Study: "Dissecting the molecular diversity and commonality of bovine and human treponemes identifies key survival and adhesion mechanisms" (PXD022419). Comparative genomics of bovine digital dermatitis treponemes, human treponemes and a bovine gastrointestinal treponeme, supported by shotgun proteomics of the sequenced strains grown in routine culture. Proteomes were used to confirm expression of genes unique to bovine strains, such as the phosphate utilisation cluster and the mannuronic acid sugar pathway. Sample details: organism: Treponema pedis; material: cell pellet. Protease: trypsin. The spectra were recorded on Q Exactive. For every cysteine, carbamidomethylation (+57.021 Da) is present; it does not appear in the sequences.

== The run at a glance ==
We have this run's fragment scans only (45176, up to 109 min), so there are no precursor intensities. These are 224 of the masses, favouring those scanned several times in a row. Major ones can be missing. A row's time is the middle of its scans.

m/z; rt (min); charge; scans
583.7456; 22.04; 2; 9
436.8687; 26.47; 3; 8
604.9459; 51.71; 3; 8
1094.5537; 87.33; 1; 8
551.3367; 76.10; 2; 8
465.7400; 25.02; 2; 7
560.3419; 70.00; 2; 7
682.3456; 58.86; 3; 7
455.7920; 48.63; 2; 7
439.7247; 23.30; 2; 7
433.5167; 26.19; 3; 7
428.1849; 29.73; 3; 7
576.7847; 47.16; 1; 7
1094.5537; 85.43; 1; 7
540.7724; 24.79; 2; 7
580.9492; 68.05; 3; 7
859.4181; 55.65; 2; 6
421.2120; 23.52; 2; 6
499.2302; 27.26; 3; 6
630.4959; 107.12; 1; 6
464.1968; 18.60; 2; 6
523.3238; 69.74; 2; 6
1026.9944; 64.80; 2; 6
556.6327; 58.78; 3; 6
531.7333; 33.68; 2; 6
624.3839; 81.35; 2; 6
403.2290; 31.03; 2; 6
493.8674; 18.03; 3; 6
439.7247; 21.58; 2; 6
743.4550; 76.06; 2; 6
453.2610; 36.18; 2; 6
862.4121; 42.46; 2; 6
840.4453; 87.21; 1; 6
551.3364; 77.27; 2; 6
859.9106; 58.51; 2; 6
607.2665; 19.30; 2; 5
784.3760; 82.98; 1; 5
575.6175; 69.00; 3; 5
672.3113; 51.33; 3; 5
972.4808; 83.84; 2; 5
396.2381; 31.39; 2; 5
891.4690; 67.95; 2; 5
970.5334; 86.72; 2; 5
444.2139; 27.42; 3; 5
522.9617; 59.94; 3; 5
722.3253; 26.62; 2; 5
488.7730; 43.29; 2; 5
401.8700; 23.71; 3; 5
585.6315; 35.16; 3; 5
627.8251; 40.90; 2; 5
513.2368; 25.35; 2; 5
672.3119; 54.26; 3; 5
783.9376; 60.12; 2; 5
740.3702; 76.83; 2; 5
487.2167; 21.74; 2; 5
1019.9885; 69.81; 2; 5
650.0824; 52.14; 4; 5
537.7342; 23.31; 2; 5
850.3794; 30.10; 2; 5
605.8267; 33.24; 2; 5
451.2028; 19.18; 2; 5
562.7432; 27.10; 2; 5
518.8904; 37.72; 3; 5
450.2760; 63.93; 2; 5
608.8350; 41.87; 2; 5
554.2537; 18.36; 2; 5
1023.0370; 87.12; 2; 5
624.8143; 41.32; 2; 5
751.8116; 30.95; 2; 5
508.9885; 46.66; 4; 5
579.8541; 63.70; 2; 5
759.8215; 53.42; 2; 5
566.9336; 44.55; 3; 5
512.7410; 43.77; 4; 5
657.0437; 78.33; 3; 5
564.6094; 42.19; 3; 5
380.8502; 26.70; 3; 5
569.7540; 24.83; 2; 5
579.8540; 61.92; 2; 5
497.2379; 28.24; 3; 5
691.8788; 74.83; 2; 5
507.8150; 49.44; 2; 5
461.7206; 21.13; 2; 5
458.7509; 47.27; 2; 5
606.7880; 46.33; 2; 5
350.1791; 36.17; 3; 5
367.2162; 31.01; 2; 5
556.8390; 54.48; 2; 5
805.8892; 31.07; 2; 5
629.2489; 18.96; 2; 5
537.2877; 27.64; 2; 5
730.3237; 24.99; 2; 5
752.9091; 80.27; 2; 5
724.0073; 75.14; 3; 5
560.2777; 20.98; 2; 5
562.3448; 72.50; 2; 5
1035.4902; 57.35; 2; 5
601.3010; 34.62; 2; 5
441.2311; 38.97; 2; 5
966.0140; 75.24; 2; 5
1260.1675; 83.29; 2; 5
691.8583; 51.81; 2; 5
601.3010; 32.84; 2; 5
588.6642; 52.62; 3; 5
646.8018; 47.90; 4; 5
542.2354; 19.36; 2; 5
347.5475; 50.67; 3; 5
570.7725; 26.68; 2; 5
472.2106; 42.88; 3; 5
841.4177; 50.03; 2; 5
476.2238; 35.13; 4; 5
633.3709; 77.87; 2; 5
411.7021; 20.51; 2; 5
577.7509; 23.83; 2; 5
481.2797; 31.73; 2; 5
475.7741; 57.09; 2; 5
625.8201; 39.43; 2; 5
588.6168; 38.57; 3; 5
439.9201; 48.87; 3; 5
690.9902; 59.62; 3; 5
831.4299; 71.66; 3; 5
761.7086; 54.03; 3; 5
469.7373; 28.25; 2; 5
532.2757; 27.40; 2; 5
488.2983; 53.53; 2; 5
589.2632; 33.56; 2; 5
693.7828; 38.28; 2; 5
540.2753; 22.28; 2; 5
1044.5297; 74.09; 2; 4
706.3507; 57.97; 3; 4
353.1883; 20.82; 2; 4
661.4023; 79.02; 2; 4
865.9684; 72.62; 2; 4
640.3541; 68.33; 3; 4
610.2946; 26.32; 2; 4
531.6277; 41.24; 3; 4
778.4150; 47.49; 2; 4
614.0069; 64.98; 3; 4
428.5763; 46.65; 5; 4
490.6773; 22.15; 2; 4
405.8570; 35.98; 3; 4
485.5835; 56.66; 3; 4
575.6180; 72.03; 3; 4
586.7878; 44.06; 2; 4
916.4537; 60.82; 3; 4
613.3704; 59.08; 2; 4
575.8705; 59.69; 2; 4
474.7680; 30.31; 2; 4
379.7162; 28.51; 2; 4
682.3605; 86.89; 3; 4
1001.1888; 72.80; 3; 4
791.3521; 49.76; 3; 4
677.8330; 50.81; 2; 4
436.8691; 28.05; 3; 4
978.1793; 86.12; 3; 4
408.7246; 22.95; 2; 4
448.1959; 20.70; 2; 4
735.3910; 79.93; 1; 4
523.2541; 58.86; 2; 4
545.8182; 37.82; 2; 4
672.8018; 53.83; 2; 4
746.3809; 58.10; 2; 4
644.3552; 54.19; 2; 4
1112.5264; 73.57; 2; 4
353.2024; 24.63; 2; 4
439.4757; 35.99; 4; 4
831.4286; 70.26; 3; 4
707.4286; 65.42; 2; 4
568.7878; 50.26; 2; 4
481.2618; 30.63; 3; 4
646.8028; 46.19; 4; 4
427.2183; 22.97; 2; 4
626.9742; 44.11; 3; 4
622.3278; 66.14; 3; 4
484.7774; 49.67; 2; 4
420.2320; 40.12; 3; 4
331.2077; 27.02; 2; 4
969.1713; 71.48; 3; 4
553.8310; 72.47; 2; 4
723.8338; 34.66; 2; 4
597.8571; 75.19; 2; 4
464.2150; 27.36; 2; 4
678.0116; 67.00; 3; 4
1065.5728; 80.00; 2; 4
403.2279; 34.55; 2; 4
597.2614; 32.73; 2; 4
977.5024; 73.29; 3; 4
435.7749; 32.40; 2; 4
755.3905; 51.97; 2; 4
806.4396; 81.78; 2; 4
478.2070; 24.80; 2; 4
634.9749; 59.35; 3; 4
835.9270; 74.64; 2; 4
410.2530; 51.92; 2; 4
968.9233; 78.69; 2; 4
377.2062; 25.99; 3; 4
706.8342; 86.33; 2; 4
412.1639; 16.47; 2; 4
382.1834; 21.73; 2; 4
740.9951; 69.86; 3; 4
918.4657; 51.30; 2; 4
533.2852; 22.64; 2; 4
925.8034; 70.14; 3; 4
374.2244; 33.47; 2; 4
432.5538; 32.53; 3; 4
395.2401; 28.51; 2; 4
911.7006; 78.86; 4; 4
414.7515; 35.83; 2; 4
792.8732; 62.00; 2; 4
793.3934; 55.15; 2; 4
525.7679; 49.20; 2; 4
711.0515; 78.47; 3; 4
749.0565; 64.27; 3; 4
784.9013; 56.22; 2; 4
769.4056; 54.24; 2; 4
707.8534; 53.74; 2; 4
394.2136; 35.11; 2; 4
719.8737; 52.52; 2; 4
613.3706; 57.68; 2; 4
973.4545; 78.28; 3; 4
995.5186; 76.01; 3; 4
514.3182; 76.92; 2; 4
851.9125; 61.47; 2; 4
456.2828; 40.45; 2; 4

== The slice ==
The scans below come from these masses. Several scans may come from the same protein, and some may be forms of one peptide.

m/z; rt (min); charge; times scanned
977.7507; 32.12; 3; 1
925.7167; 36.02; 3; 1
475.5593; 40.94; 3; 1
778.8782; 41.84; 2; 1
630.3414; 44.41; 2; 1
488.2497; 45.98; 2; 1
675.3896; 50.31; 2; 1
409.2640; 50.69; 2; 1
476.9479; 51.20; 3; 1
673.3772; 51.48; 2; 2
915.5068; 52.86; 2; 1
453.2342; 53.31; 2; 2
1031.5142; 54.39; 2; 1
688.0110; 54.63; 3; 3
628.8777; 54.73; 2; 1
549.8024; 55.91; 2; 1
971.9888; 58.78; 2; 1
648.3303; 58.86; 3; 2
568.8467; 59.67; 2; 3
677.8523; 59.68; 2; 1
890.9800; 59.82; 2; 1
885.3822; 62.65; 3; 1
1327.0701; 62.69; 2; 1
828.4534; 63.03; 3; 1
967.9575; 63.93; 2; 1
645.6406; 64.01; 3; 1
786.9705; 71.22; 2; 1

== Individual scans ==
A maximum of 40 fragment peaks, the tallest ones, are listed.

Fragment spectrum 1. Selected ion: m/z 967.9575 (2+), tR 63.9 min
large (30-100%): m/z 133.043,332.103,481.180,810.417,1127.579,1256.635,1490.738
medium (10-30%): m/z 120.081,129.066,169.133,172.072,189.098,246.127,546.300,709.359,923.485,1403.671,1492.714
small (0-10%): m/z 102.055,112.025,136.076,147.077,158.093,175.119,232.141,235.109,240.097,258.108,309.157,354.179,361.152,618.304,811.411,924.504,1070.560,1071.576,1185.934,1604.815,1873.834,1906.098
Rank 1: GNCISFEGFITYGGLSGR (99%)
Annotated peaks: immonium E (102.055); immonium F (120.081); immonium C(cam) (133.043); immonium Y (136.076); y1-NH3 (158.093); b2 (172.072); y1 (175.119); y2 (232.141); int(SF) (235.109); b3 (332.103); int(CIS) (361.152); y6 (546.300); y7 (709.359); y8 (810.417); y9 (923.485); y10 (1070.560); y11 (1127.579); y12 (1256.635); y13 (1403.671); y14 (1490.738)

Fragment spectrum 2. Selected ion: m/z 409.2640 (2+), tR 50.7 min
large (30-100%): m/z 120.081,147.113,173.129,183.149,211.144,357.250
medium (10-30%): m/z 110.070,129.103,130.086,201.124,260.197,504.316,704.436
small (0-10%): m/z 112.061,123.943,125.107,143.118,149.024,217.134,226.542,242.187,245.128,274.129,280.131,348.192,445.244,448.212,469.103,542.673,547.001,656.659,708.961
Rank 1: LSFPILK (45%); or ISFPIIK (45%)
Annotated peaks (top candidate): immonium F (120.081); y1-H2O (129.103); y1-NH3 (130.086); y1 (147.113); a2 (173.129); int(PI-CO) (183.149); b2 (201.124); int(PI) (211.144); int(FP-CO) (217.134); y2-H2O (242.187); int(FP) (245.128); y2 (260.197); b3 (348.192); b4 (445.244); y6 (704.436)

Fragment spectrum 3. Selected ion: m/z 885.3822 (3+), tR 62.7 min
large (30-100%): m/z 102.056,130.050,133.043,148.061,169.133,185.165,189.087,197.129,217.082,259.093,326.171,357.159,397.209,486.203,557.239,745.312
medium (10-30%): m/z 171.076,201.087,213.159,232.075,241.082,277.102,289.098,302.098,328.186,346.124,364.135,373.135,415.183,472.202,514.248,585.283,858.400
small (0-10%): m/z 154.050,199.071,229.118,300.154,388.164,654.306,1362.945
Rank 1: VIDADACISCGACAGVCPVEAISEE as its M+1 isotope (90%)
Annotated peaks: immonium E (102.056); y1-H2O (130.050); immonium C(cam) (133.043); y1 (148.061); a2 (185.165); b2 (213.159); y2-H2O (259.093); y2 (277.102); int(CGA) (289.098); int(IDA) (300.154); int(DAD) (302.098); int(PVE) (326.171); b3 (328.186); y3-H2O (346.124); int(VCP) (357.159); y3 (364.135); int(DADA) (373.135); int(CAGV) (388.164); int(PVEA) (397.209); int(IDAD) (415.183); int(CPVE) (486.203); b5 (514.248); b6 (585.283); b7 (745.312); b8 (858.400)

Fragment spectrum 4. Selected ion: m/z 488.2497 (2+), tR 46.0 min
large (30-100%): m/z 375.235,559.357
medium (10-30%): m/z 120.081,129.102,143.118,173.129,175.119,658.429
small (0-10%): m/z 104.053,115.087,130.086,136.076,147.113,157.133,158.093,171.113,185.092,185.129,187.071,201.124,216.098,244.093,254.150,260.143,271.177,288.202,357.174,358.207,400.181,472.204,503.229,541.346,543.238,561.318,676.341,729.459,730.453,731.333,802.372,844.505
Rank 1: GEIDWLSR (90%); or GEIDWSLR (5%)
Annotated peaks (top candidate): y1-NH3 (158.093); y1 (175.119); b2 (187.071); y3-NH3 (358.207); y3 (375.235); y4 (561.318); y5 (676.341)
Apparently also in the isolation window: MNKELDAVALSIR/3 at m/z 487.27, with y2 (288.202); b4 (503.229); y5 (559.357); y6 (658.429); y7 (729.459); b7 (802.372)

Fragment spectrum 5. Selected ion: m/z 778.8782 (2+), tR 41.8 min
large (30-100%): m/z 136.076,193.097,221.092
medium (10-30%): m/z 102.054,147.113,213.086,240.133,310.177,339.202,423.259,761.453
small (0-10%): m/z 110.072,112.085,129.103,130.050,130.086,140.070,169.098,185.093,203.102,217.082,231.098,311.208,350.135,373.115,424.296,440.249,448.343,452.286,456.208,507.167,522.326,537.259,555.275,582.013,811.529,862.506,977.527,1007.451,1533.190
Rank 1: GYETEDTPAAVIYK (99%)
Annotated peaks: immonium E (102.054); y1-H2O (129.103); y1-NH3 (130.086); immonium Y (136.076); y1 (147.113); int(PA) (169.098); a2 (193.097); int(ET-CO) (203.102); int(ET-H2O) (213.086); int(DT) (217.082); b2 (221.092); int(ET) (231.098); int(PAA) (240.133); y2 (310.177); int(PAAV) (339.202); b3 (350.135); y3 (423.259); int(PAAVI) (452.286); y4 (522.326); y7 (761.453); y8 (862.506); y9 (977.527)

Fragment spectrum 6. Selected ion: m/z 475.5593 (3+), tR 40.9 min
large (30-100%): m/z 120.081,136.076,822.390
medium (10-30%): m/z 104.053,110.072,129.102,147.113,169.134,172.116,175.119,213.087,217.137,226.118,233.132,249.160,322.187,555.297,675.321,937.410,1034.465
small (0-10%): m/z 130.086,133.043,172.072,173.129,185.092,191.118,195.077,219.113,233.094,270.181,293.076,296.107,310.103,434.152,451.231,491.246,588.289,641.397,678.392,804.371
Rank 1: LYNPDFSHEFR (99%)
Annotated peaks: immonium H (110.072); immonium F (120.081); immonium Y (136.076); y1 (175.119); int(PD-CO) (185.092); int(PD) (213.087); y3^2 (226.118); a2 (249.160); y2 (322.187); y3 (451.231); y4 (588.289); y5 (675.321); y6 (822.390); y7 (937.410); y8 (1034.465)

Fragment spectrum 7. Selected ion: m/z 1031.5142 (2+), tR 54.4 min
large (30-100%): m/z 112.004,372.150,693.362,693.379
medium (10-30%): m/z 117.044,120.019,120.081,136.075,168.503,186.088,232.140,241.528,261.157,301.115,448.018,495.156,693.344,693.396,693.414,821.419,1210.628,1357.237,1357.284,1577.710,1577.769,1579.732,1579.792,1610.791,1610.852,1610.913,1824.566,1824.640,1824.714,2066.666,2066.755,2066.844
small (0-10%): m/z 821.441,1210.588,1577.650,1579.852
Rank 1: AGQDIFGYEFIQPVHQGR (90%)
Annotated peaks: immonium F (120.081); immonium Y (136.075); y2 (232.140); int(GQD) (301.115); b4 (372.150); y6 (693.379); y7 (821.441); y10 (1210.628); y13 (1577.769)

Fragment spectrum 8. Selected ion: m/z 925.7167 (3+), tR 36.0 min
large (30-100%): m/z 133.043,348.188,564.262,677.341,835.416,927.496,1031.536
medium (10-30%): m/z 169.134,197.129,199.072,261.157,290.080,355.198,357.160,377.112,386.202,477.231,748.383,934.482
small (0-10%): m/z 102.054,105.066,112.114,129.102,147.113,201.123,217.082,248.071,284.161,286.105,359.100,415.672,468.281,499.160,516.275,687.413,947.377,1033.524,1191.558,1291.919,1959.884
Rank 1: ISNACTNCASCESECPVSAISESGGK (99%)
Annotated peaks: immonium E (102.054); y1-H2O (129.102); immonium C(cam) (133.043); y1 (147.113); int(PV-CO) (169.134); int(PV) (197.129); int(ES-H2O) (199.072); b2 (201.123); int(ES) (217.082); int(SC) (248.071); y3 (261.157); int(PVS) (284.161); int(CE) (290.080); y4 (348.188); int(PVSA) (355.198); int(CPV) (357.160); int(SCE-H2O) (359.100); int(SCE) (377.112); b4 (386.202); int(PVSAI) (468.281); y5 (477.231); y11^2 (516.275); y6 (564.262); y7 (677.341); y8 (748.383); y9 (835.416); y10 (934.482); y11 (1031.536); y12 (1191.558)

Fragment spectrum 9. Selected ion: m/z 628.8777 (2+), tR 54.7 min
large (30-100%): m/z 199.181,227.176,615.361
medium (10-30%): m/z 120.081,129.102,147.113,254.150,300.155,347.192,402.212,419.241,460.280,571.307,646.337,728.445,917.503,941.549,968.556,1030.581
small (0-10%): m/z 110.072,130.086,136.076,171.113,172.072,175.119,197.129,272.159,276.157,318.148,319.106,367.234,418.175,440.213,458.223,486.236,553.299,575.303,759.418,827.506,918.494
Rank 1: IIIGTLADIAEK (99%)
Annotated peaks: y1-H2O (129.102); y1-NH3 (130.086); y1 (147.113); a2 (199.181); b2 (227.176); int(IGT-H2O) (254.150); int(IGT) (272.159); y2 (276.157); int(LAD) (300.155); y3 (347.192); y4 (460.280); y5 (575.303); y6 (646.337); y7 (759.418); y9 (917.503); y10 (1030.581)
Apparently also in the isolation window: LGM(ox)NVIPVPFR/2 at m/z 629.85, with b2 (171.113); y1 (175.119); b3 (318.148); y3 (419.241); y5 (615.361); y6 (728.445)

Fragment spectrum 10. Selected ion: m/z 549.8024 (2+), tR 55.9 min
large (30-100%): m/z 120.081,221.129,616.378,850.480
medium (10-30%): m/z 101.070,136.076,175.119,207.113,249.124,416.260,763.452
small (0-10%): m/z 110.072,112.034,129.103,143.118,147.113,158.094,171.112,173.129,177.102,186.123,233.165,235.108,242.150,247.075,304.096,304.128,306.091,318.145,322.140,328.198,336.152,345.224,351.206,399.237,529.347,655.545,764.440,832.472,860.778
Rank 1: TFSFSIAGLR (99%)
Annotated peaks: immonium F (120.081); int(GL-CO) (143.118); y1-NH3 (158.094); int(GL) (171.112); y1 (175.119); int(FS-CO) (207.113); a2 (221.129); int(FS) (235.108); int(IAG) (242.150); b2 (249.124); int(SFS-H2O) (304.128); b3-H2O (318.145); int(SFS) (322.140); y3-NH3 (328.198); b3 (336.152); y3 (345.224); y4-NH3 (399.237); y4 (416.260); y5 (529.347); y6 (616.378); y7 (763.452); y8-H2O (832.472); y8 (850.480)

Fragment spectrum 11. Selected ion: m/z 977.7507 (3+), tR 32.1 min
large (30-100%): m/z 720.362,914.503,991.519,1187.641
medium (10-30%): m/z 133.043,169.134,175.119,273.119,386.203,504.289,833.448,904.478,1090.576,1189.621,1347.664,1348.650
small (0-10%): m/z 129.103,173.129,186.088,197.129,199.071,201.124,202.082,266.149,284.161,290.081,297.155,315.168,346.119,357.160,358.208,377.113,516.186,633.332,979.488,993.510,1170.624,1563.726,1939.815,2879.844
Against scan 8, the neutral mass is about 156.10 Da heavier. Recurring here: scan 8's b2 and b4. Shifted by that mass: that scan's y4 to 504.289 (y5 here), y5 to 633.332 (y6 here), y6 to 720.362 (y7 here), y7 to 833.448 (y8 here), y8 to 904.478 (y9 here).
Rank 1: ISNACTNCASCESECPVSAISESGGKR (99%)
Annotated peaks: immonium C(cam) (133.043); int(PV-CO) (169.134); a2 (173.129); y1 (175.119); int(NA) (186.088); int(PV) (197.129); b2 (201.124); int(SN) (202.082); int(PVS-H2O) (266.149); int(SNA) (273.119); int(PVS) (284.161); int(CE) (290.081); b3-H2O (297.155); b3 (315.168); int(NAC) (346.119); int(CPV) (357.160); a4 (358.208); int(SCE) (377.113); b4 (386.203); y5 (504.289); y6 (633.332); y7 (720.362); y8 (833.448); y9 (904.478); y10 (991.519); y11 (1090.576); y12-NH3 (1170.624); y12 (1187.641); y13 (1347.664); y15 (1563.726)

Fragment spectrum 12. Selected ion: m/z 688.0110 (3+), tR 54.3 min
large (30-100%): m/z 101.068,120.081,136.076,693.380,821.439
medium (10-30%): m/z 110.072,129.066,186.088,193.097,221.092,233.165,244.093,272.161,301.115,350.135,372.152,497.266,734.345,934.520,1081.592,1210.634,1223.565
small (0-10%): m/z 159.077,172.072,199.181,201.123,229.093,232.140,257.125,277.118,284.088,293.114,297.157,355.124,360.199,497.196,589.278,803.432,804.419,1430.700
Same neutral mass as scan 7, in a different charge state and at about the same time. The peaks in common include scan 7's b4, y2, y6, y7 and y10.
Rank 1: AGQDIFGYEFIQPVHQGR (99%)
Annotated peaks: immonium H (110.072); immonium F (120.081); b2 (129.066); immonium Y (136.076); int(GQ) (186.088); int(GY-CO) (193.097); int(GY) (221.092); y2 (232.140); int(QD) (244.093); b3 (257.125); int(EF) (277.118); int(YE) (293.114); int(GQD) (301.115); int(GYE) (350.135); b4-NH3 (355.124); y3 (360.199); b4 (372.152); y6 (693.380); y7-NH3 (804.419); y7 (821.439); y8 (934.520); y9 (1081.592); y10 (1210.634); b11-H2O (1223.565)

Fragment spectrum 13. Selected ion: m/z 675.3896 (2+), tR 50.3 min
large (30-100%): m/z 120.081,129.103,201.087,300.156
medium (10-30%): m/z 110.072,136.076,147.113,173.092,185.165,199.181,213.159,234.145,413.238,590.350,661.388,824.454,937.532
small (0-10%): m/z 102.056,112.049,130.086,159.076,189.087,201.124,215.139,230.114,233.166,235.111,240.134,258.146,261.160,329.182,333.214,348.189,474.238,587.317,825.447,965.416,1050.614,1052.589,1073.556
Rank 1: AEVIIYAGSLVSK (99%)
Annotated peaks: immonium E (102.056); y1-H2O (129.103); y1-NH3 (130.086); immonium Y (136.076); y1 (147.113); a2 (173.092); int(VI-CO) (185.165); b2 (201.087); int(SL) (201.124); int(VI) (213.159); y2 (234.145); int(GSL-H2O) (240.134); int(GSL) (258.146); b3 (300.156); int(AGSL) (329.182); y3 (333.214); b4 (413.238); y6 (590.350); y7 (661.388); y8 (824.454); y9 (937.532); y10 (1050.614)

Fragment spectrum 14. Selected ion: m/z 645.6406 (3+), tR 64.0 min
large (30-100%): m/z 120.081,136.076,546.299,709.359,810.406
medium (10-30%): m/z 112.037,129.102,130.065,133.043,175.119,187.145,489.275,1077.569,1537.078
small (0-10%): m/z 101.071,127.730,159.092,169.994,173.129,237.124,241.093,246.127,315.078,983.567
The same neutral mass as scan 1, at another charge and at about the same time. Recurring here: that scan's y1, y6, y7 and y8.
Rank 1: GNCISFEGFITYGGLSGR (90%)
Annotated peaks: immonium F (120.081); immonium C(cam) (133.043); immonium Y (136.076); y1 (175.119); y5 (489.275); y6 (546.299); y7 (709.359); y8 (810.406)

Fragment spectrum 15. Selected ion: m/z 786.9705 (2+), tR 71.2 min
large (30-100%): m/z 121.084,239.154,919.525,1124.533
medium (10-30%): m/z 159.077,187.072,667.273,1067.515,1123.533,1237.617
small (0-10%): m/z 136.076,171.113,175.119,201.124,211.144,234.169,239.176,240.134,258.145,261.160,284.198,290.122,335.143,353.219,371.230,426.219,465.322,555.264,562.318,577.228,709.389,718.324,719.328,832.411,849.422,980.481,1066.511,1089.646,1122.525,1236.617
Rank 1: IGLSLGIPLFNTSIK (99%)
Annotated peaks: b2 (171.113); b3 (284.198); b4-H2O (353.219); b4 (371.230); y5 (562.318); y6 (709.389); y8 (919.525)

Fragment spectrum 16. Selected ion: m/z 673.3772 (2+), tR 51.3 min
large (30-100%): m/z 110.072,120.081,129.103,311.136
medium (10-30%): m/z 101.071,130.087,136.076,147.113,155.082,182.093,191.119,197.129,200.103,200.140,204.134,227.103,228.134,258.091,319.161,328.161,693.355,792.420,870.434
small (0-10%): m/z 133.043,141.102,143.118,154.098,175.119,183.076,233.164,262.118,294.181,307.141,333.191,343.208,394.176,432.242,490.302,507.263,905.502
Rank 1: QAQILVGGFIDGK (99%)
Annotated peaks: a1 (101.071); immonium F (120.081); y1-H2O (129.103); y1-NH3 (130.087); y1 (147.113); b2-H2O (182.093); b2-NH3 (183.076); b2 (200.103); y2 (204.134); int(GGF) (262.118); b3-NH3 (311.136); y3 (319.161); b3 (328.161); y4 (432.242); y7 (693.355); y8 (792.420); y9 (905.502)

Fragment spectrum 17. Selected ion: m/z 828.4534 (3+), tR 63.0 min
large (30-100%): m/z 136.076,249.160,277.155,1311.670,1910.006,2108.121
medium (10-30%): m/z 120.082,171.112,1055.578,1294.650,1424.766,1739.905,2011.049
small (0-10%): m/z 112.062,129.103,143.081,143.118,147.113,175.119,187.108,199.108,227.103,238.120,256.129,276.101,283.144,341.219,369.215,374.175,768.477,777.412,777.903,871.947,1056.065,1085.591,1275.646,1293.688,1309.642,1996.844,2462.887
Rank 1: YLVPTGLSVELPEGMELQVRPR (99%)
Annotated peaks: immonium Y (136.076); int(GL-CO) (143.118); int(GL) (171.112); y1 (175.119); int(SV) (187.108); int(PT) (199.108); int(PE) (227.103); int(PTG-H2O) (238.120); a2 (249.160); int(PTG) (256.129); b2 (277.155); int(LQV) (341.219); int(PTGL) (369.215); int(MEL) (374.175); y6 (768.477); y13^2 (777.412); y9 (1085.591); y11-H2O (1293.688); y11-NH3 (1294.650); y11 (1311.670); y12 (1424.766); y15 (1739.905); y17 (1910.006); y18 (2011.049); y19 (2108.121)

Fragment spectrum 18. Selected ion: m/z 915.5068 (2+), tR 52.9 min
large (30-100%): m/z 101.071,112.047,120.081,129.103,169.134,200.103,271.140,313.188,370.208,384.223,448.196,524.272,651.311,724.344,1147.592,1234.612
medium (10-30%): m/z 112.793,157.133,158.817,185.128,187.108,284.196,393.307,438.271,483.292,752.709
Rank 1: IAQAVISPVVQAEFTEK (99%)
Annotated peaks: immonium Q (101.071); immonium F (120.081); y1-H2O (129.103); a2 (157.133); b2 (185.128); int(AQ) (200.103); int(AQA) (271.140); int(AVI) (284.196); b3 (313.188); int(AQAV) (370.208); b4 (384.223); b5 (483.292); y4 (524.272); y6 (724.344); y10 (1147.592); y11 (1234.612)

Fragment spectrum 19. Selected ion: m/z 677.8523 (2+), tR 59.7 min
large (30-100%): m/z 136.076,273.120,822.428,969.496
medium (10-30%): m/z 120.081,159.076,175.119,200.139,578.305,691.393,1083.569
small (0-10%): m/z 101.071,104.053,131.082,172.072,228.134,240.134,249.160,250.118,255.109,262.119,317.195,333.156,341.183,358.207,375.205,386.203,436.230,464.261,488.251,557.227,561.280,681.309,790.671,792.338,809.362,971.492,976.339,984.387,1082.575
Rank 1: TGNIFMINFAAR (99%)
Annotated peaks: immonium M (104.053); immonium F (120.081); a2 (131.082); b2 (159.076); int(GN) (172.072); y1 (175.119); int(NI-CO) (200.139); int(NI) (228.134); b3-H2O (255.109); int(NF) (262.119); b3 (273.120); y3 (317.195); int(NFA) (333.156); a4 (358.207); int(NIF) (375.205); b4 (386.203); y4 (464.261); y5-NH3 (561.280); y5 (578.305); y6 (691.393); y7 (822.428); y8 (969.496); y9 (1082.575)

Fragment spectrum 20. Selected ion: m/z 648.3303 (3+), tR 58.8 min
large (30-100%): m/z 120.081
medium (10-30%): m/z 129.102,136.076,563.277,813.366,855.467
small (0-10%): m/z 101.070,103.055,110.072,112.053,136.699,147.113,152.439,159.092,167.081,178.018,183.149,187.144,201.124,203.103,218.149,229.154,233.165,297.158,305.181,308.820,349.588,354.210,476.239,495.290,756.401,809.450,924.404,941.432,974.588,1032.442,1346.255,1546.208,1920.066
Rank 1: FPIGGGIGGVFQSYSGNSAK (90%)
Annotated peaks: immonium Q (101.070); immonium F (120.081); y1-H2O (129.102); immonium Y (136.076); y1 (147.113); y2-NH3 (201.124); y2 (218.149); y3 (305.181); y5 (476.239); int(PIGGGI) (495.290); y6 (563.277); b9 (756.401); y8 (813.366); b10 (855.467); y9-NH3 (924.404); y9 (941.432)

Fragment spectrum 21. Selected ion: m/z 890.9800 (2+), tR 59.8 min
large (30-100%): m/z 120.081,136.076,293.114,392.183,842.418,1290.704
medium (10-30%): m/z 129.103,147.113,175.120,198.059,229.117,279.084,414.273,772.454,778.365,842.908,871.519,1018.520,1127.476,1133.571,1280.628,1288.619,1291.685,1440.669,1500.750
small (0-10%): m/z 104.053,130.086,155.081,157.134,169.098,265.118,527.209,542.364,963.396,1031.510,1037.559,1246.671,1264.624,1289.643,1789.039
Rank 1: YEVVPGVSSFTAAAAAIK (85%)
Annotated peaks: immonium F (120.081); y1-H2O (129.103); y1-NH3 (130.086); immonium Y (136.076); y1 (147.113); int(PG) (155.081); int(EV) (229.117); a2 (265.118); b2 (293.114); b3 (392.183); y11 (1037.559); y14 (1290.704)

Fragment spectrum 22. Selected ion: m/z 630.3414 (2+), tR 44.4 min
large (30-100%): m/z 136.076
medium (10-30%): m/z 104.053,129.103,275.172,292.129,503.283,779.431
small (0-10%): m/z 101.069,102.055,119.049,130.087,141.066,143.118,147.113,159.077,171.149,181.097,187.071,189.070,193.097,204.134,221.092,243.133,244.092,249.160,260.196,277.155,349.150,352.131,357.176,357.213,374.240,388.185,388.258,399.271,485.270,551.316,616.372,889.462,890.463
Rank 1: KLESLGEENLK (80%)
Annotated peaks: immonium E (102.055); y1-H2O (129.103); y1-NH3 (130.087); y1 (147.113); y2 (260.196); y3-NH3 (357.213); y3 (374.240); y4-H2O (485.270); y4 (503.283); y8 (889.462)

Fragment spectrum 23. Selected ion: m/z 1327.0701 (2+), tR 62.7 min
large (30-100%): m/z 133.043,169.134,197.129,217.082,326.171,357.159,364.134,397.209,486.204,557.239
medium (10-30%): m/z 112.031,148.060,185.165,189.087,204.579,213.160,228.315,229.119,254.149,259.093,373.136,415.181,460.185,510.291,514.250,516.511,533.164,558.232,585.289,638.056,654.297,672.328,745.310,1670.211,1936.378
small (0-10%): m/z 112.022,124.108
Rank 1: VIDADACISCGACAGVCPVEAISEE (90%)
Annotated peaks: immonium C(cam) (133.043); y1 (148.060); a2 (185.165); b2 (213.160); y2-H2O (259.093); y3 (364.134); b5 (514.250); b6 (585.289); b7 (745.310)

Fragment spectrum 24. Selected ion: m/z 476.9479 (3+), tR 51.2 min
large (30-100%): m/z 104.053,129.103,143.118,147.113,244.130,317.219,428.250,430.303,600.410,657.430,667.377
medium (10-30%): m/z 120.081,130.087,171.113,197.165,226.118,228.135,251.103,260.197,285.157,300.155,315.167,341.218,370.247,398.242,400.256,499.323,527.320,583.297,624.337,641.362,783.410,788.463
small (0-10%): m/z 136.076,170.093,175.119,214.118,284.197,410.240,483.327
Rank 1: KDAIVNMGGLIGIK (99%)
Annotated peaks: immonium M (104.053); y1-H2O (129.103); y1-NH3 (130.087); int(GL-CO) (143.118); y1 (147.113); int(GL) (171.113); int(VN) (214.118); b2-H2O (226.118); int(GGL) (228.135); b2 (244.130); y2 (260.197); int(AIV) (284.197); int(DAI) (300.155); b3 (315.167); y3 (317.219); int(GGLI) (341.218); int(AIVN) (398.242); a4 (400.256); b4-H2O (410.240); b4 (428.250); y4 (430.303); a5 (499.323); b5 (527.320); y6 (600.410); b6-NH3 (624.337); b6 (641.362); y7 (657.430)

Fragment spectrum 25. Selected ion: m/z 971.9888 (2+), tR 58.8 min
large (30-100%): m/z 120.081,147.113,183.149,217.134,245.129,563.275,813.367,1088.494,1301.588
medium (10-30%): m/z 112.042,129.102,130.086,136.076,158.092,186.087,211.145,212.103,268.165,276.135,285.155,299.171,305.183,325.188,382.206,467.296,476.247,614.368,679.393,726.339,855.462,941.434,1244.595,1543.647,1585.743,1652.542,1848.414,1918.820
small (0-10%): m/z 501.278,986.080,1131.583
The same neutral mass as scan 20, in a different charge state and at about the same time. Recurring here: scan 20's b10, y1, y3, y5, y6, y8 and y9.
Rank 1: FPIGGGIGGVFQSYSGNSAK (99%)
Annotated peaks: immonium F (120.081); y1-H2O (129.102); y1-NH3 (130.086); immonium Y (136.076); y1 (147.113); int(PI-CO) (183.149); int(PI) (211.145); a2 (217.134); b2 (245.129); int(PIG) (268.165); int(FQ) (276.135); int(IGGG) (285.155); y3 (305.183); int(PIGG) (325.188); int(PIGGG) (382.206); y5 (476.247); y6 (563.275); y7 (726.339); y8 (813.367); b10 (855.462); y9 (941.434); y10 (1088.494); y12 (1244.595); y13 (1301.588); y17 (1585.743)

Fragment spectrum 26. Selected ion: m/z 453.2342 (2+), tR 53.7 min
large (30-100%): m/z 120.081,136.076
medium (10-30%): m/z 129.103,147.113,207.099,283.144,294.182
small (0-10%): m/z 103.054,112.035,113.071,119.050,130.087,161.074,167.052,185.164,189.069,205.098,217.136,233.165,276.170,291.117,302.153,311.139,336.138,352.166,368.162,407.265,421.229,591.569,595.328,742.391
Rank 1: YFGMIFK (99%)
Annotated peaks: immonium F (120.081); y1-H2O (129.103); y1-NH3 (130.087); immonium Y (136.076); y1 (147.113); int(GM-CO) (161.074); int(GM) (189.069); int(FG) (205.098); y2-H2O (276.170); a2 (283.144); y2 (294.182); int(GMI) (302.153); b2 (311.139); int(FGM) (336.138); b3 (368.162); y3 (407.265); y5 (595.328); y6 (742.391)

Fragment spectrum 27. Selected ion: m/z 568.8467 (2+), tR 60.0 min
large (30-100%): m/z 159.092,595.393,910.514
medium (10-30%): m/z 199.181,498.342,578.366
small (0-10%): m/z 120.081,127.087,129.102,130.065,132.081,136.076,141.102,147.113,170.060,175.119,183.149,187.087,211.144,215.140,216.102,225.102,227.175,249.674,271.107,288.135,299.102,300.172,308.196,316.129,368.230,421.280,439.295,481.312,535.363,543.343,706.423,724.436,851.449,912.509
Rank 1: IIWEPPILR (99%)
Annotated peaks: immonium W (159.092); y1 (175.119); int(PI-CO) (183.149); a2 (199.181); int(PI) (211.144); b2 (227.175); y4^2 (249.674); int(WE-CO) (288.135); int(IW) (300.172); int(PPI) (308.196); int(WE) (316.129); int(PPIL) (421.280); y4-NH3 (481.312); y4 (498.342); y5-NH3 (578.366); y5 (595.393); y6-H2O (706.423); y6 (724.436); y7 (910.514)

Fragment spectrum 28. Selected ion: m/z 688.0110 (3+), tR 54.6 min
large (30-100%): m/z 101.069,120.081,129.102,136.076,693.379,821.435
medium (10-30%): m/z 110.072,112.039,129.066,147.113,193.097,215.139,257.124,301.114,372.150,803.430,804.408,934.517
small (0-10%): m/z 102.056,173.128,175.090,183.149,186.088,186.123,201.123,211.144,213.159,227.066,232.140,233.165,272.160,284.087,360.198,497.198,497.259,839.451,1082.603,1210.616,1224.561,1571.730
Same precursor as scan 12 and at about the same time. The peaks in common include scan 12's b3, b4, y2, y3, y6, y7, y8 and y10.
Rank 1: AGQDIFGYEFIQPVHQGR (99%)
Annotated peaks: a2 (101.069); immonium E (102.056); immonium H (110.072); immonium F (120.081); b2 (129.066); immonium Y (136.076); int(GQ) (186.088); y2 (232.140); b3 (257.124); int(GQD) (301.114); y3 (360.198); b4 (372.150); int(FGYE) (497.198); y4 (497.259); y6 (693.379); y7-NH3 (804.408); y7 (821.435); y8 (934.517); y10 (1210.616); b11-NH3 (1224.561)

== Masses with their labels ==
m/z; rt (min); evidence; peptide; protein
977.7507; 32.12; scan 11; ISNACTNCASCESECPVSAISESGGKR; Ferredoxin, 2(4Fe-4S) (S6A4V7)
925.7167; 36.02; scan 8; ISNACTNCASCESECPVSAISESGGK; Ferredoxin, 2(4Fe-4S) (S6A4V7)
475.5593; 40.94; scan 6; LYNPDFSHEFR; cobM
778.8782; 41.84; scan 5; GYETEDTPAAVIYK; cobM
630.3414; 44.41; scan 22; KLESLGEENLK (uncertain); -
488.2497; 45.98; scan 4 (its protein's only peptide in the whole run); GEIDWLSR; Solute-binding family 5 protein (S6A956) (rests on one peptide)
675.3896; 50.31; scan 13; AEVIIYAGSLVSK; cobM
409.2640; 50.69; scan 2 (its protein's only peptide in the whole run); LSFPILK (I or L uncertain); Ketose-bisphosphate aldolase (A0A0B7GWV5) (rests on one peptide)
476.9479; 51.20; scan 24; KDAIVNMGGLIGIK; tnaA
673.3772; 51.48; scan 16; QAQILVGGFIDGK; cobM
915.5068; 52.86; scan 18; IAQAVISPVVQAEFTEK; dut
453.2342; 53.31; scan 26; YFGMIFK; Lipoprotein (S5ZUZ7)
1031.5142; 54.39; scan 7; AGQDIFGYEFIQPVHQGR; tnaA
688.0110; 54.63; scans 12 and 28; AGQDIFGYEFIQPVHQGR; tnaA
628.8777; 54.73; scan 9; IIIGTLADIAEK; cobM
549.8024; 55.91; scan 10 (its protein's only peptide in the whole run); TFSFSIAGLR; ABC transporter permease (S5ZWY4) (rests on one peptide)
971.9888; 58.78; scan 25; FPIGGGIGGVFQSYSGNSAK; Lipoprotein (S5ZUZ7)
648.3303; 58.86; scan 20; FPIGGGIGGVFQSYSGNSAK; Lipoprotein (S5ZUZ7)
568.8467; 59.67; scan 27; IIWEPPILR; tnaA
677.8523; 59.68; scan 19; TGNIFMINFAAR; Lipoprotein (S5ZUZ7)
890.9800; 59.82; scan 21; YEVVPGVSSFTAAAAAIK; cobM
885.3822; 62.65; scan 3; VIDADACISCGACAGVCPVEAISEE as its M+1 isotope; Ferredoxin, 2(4Fe-4S) (S6A4V7)
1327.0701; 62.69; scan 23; VIDADACISCGACAGVCPVEAISEE; Ferredoxin, 2(4Fe-4S) (S6A4V7)
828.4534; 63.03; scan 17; YLVPTGLSVELPEGMELQVRPR; dut
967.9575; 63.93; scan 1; GNCISFEGFITYGGLSGR; tnaA
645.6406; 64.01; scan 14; GNCISFEGFITYGGLSGR; tnaA
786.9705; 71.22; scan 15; IGLSLGIPLFNTSIK; Lipoprotein (S5ZUZ7)

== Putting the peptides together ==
- Scans 1, 7, 12, 14, 24, 27 and 28: 4 peptides of Tryptophanase (tnaA, A0AA87NSF4, Treponema medium). These scans cover residues 84-101, 258-271, 282-299 and 441-449 of its 459 residues.
- Scans 3, 8, 11 and 23: 3 peptides of Ferredoxin, 2(4Fe-4S) (TPE_2357, S6A4V7, Treponema pedis). These scans cover residues 7-58 of its 58 residues.
- Scans 5, 6, 9, 13, 16 and 21: 6 peptides of Precorrin-4 C(11)-methyltransferase (cobM, S5ZYI0, Treponema pedis). These scans cover residues 26-38, 101-118, 176-189, 197-208, 217-229 and 235-245 of its 254 residues.
- Scans 15, 19, 20, 25 and 26: 4 peptides of Lipoprotein (TPE_1550, S5ZUZ7, Treponema pedis). These scans cover residues 57-71, 136-162 and 198-209 of its 212 residues.
- Scans 17 and 18: 2 peptides of Deoxyuridine 5'-triphosphate nucleotidohydrolase (dut, S6A8C7, Treponema pedis). These scans cover residues 44-65 and 111-127 of its 146 residues.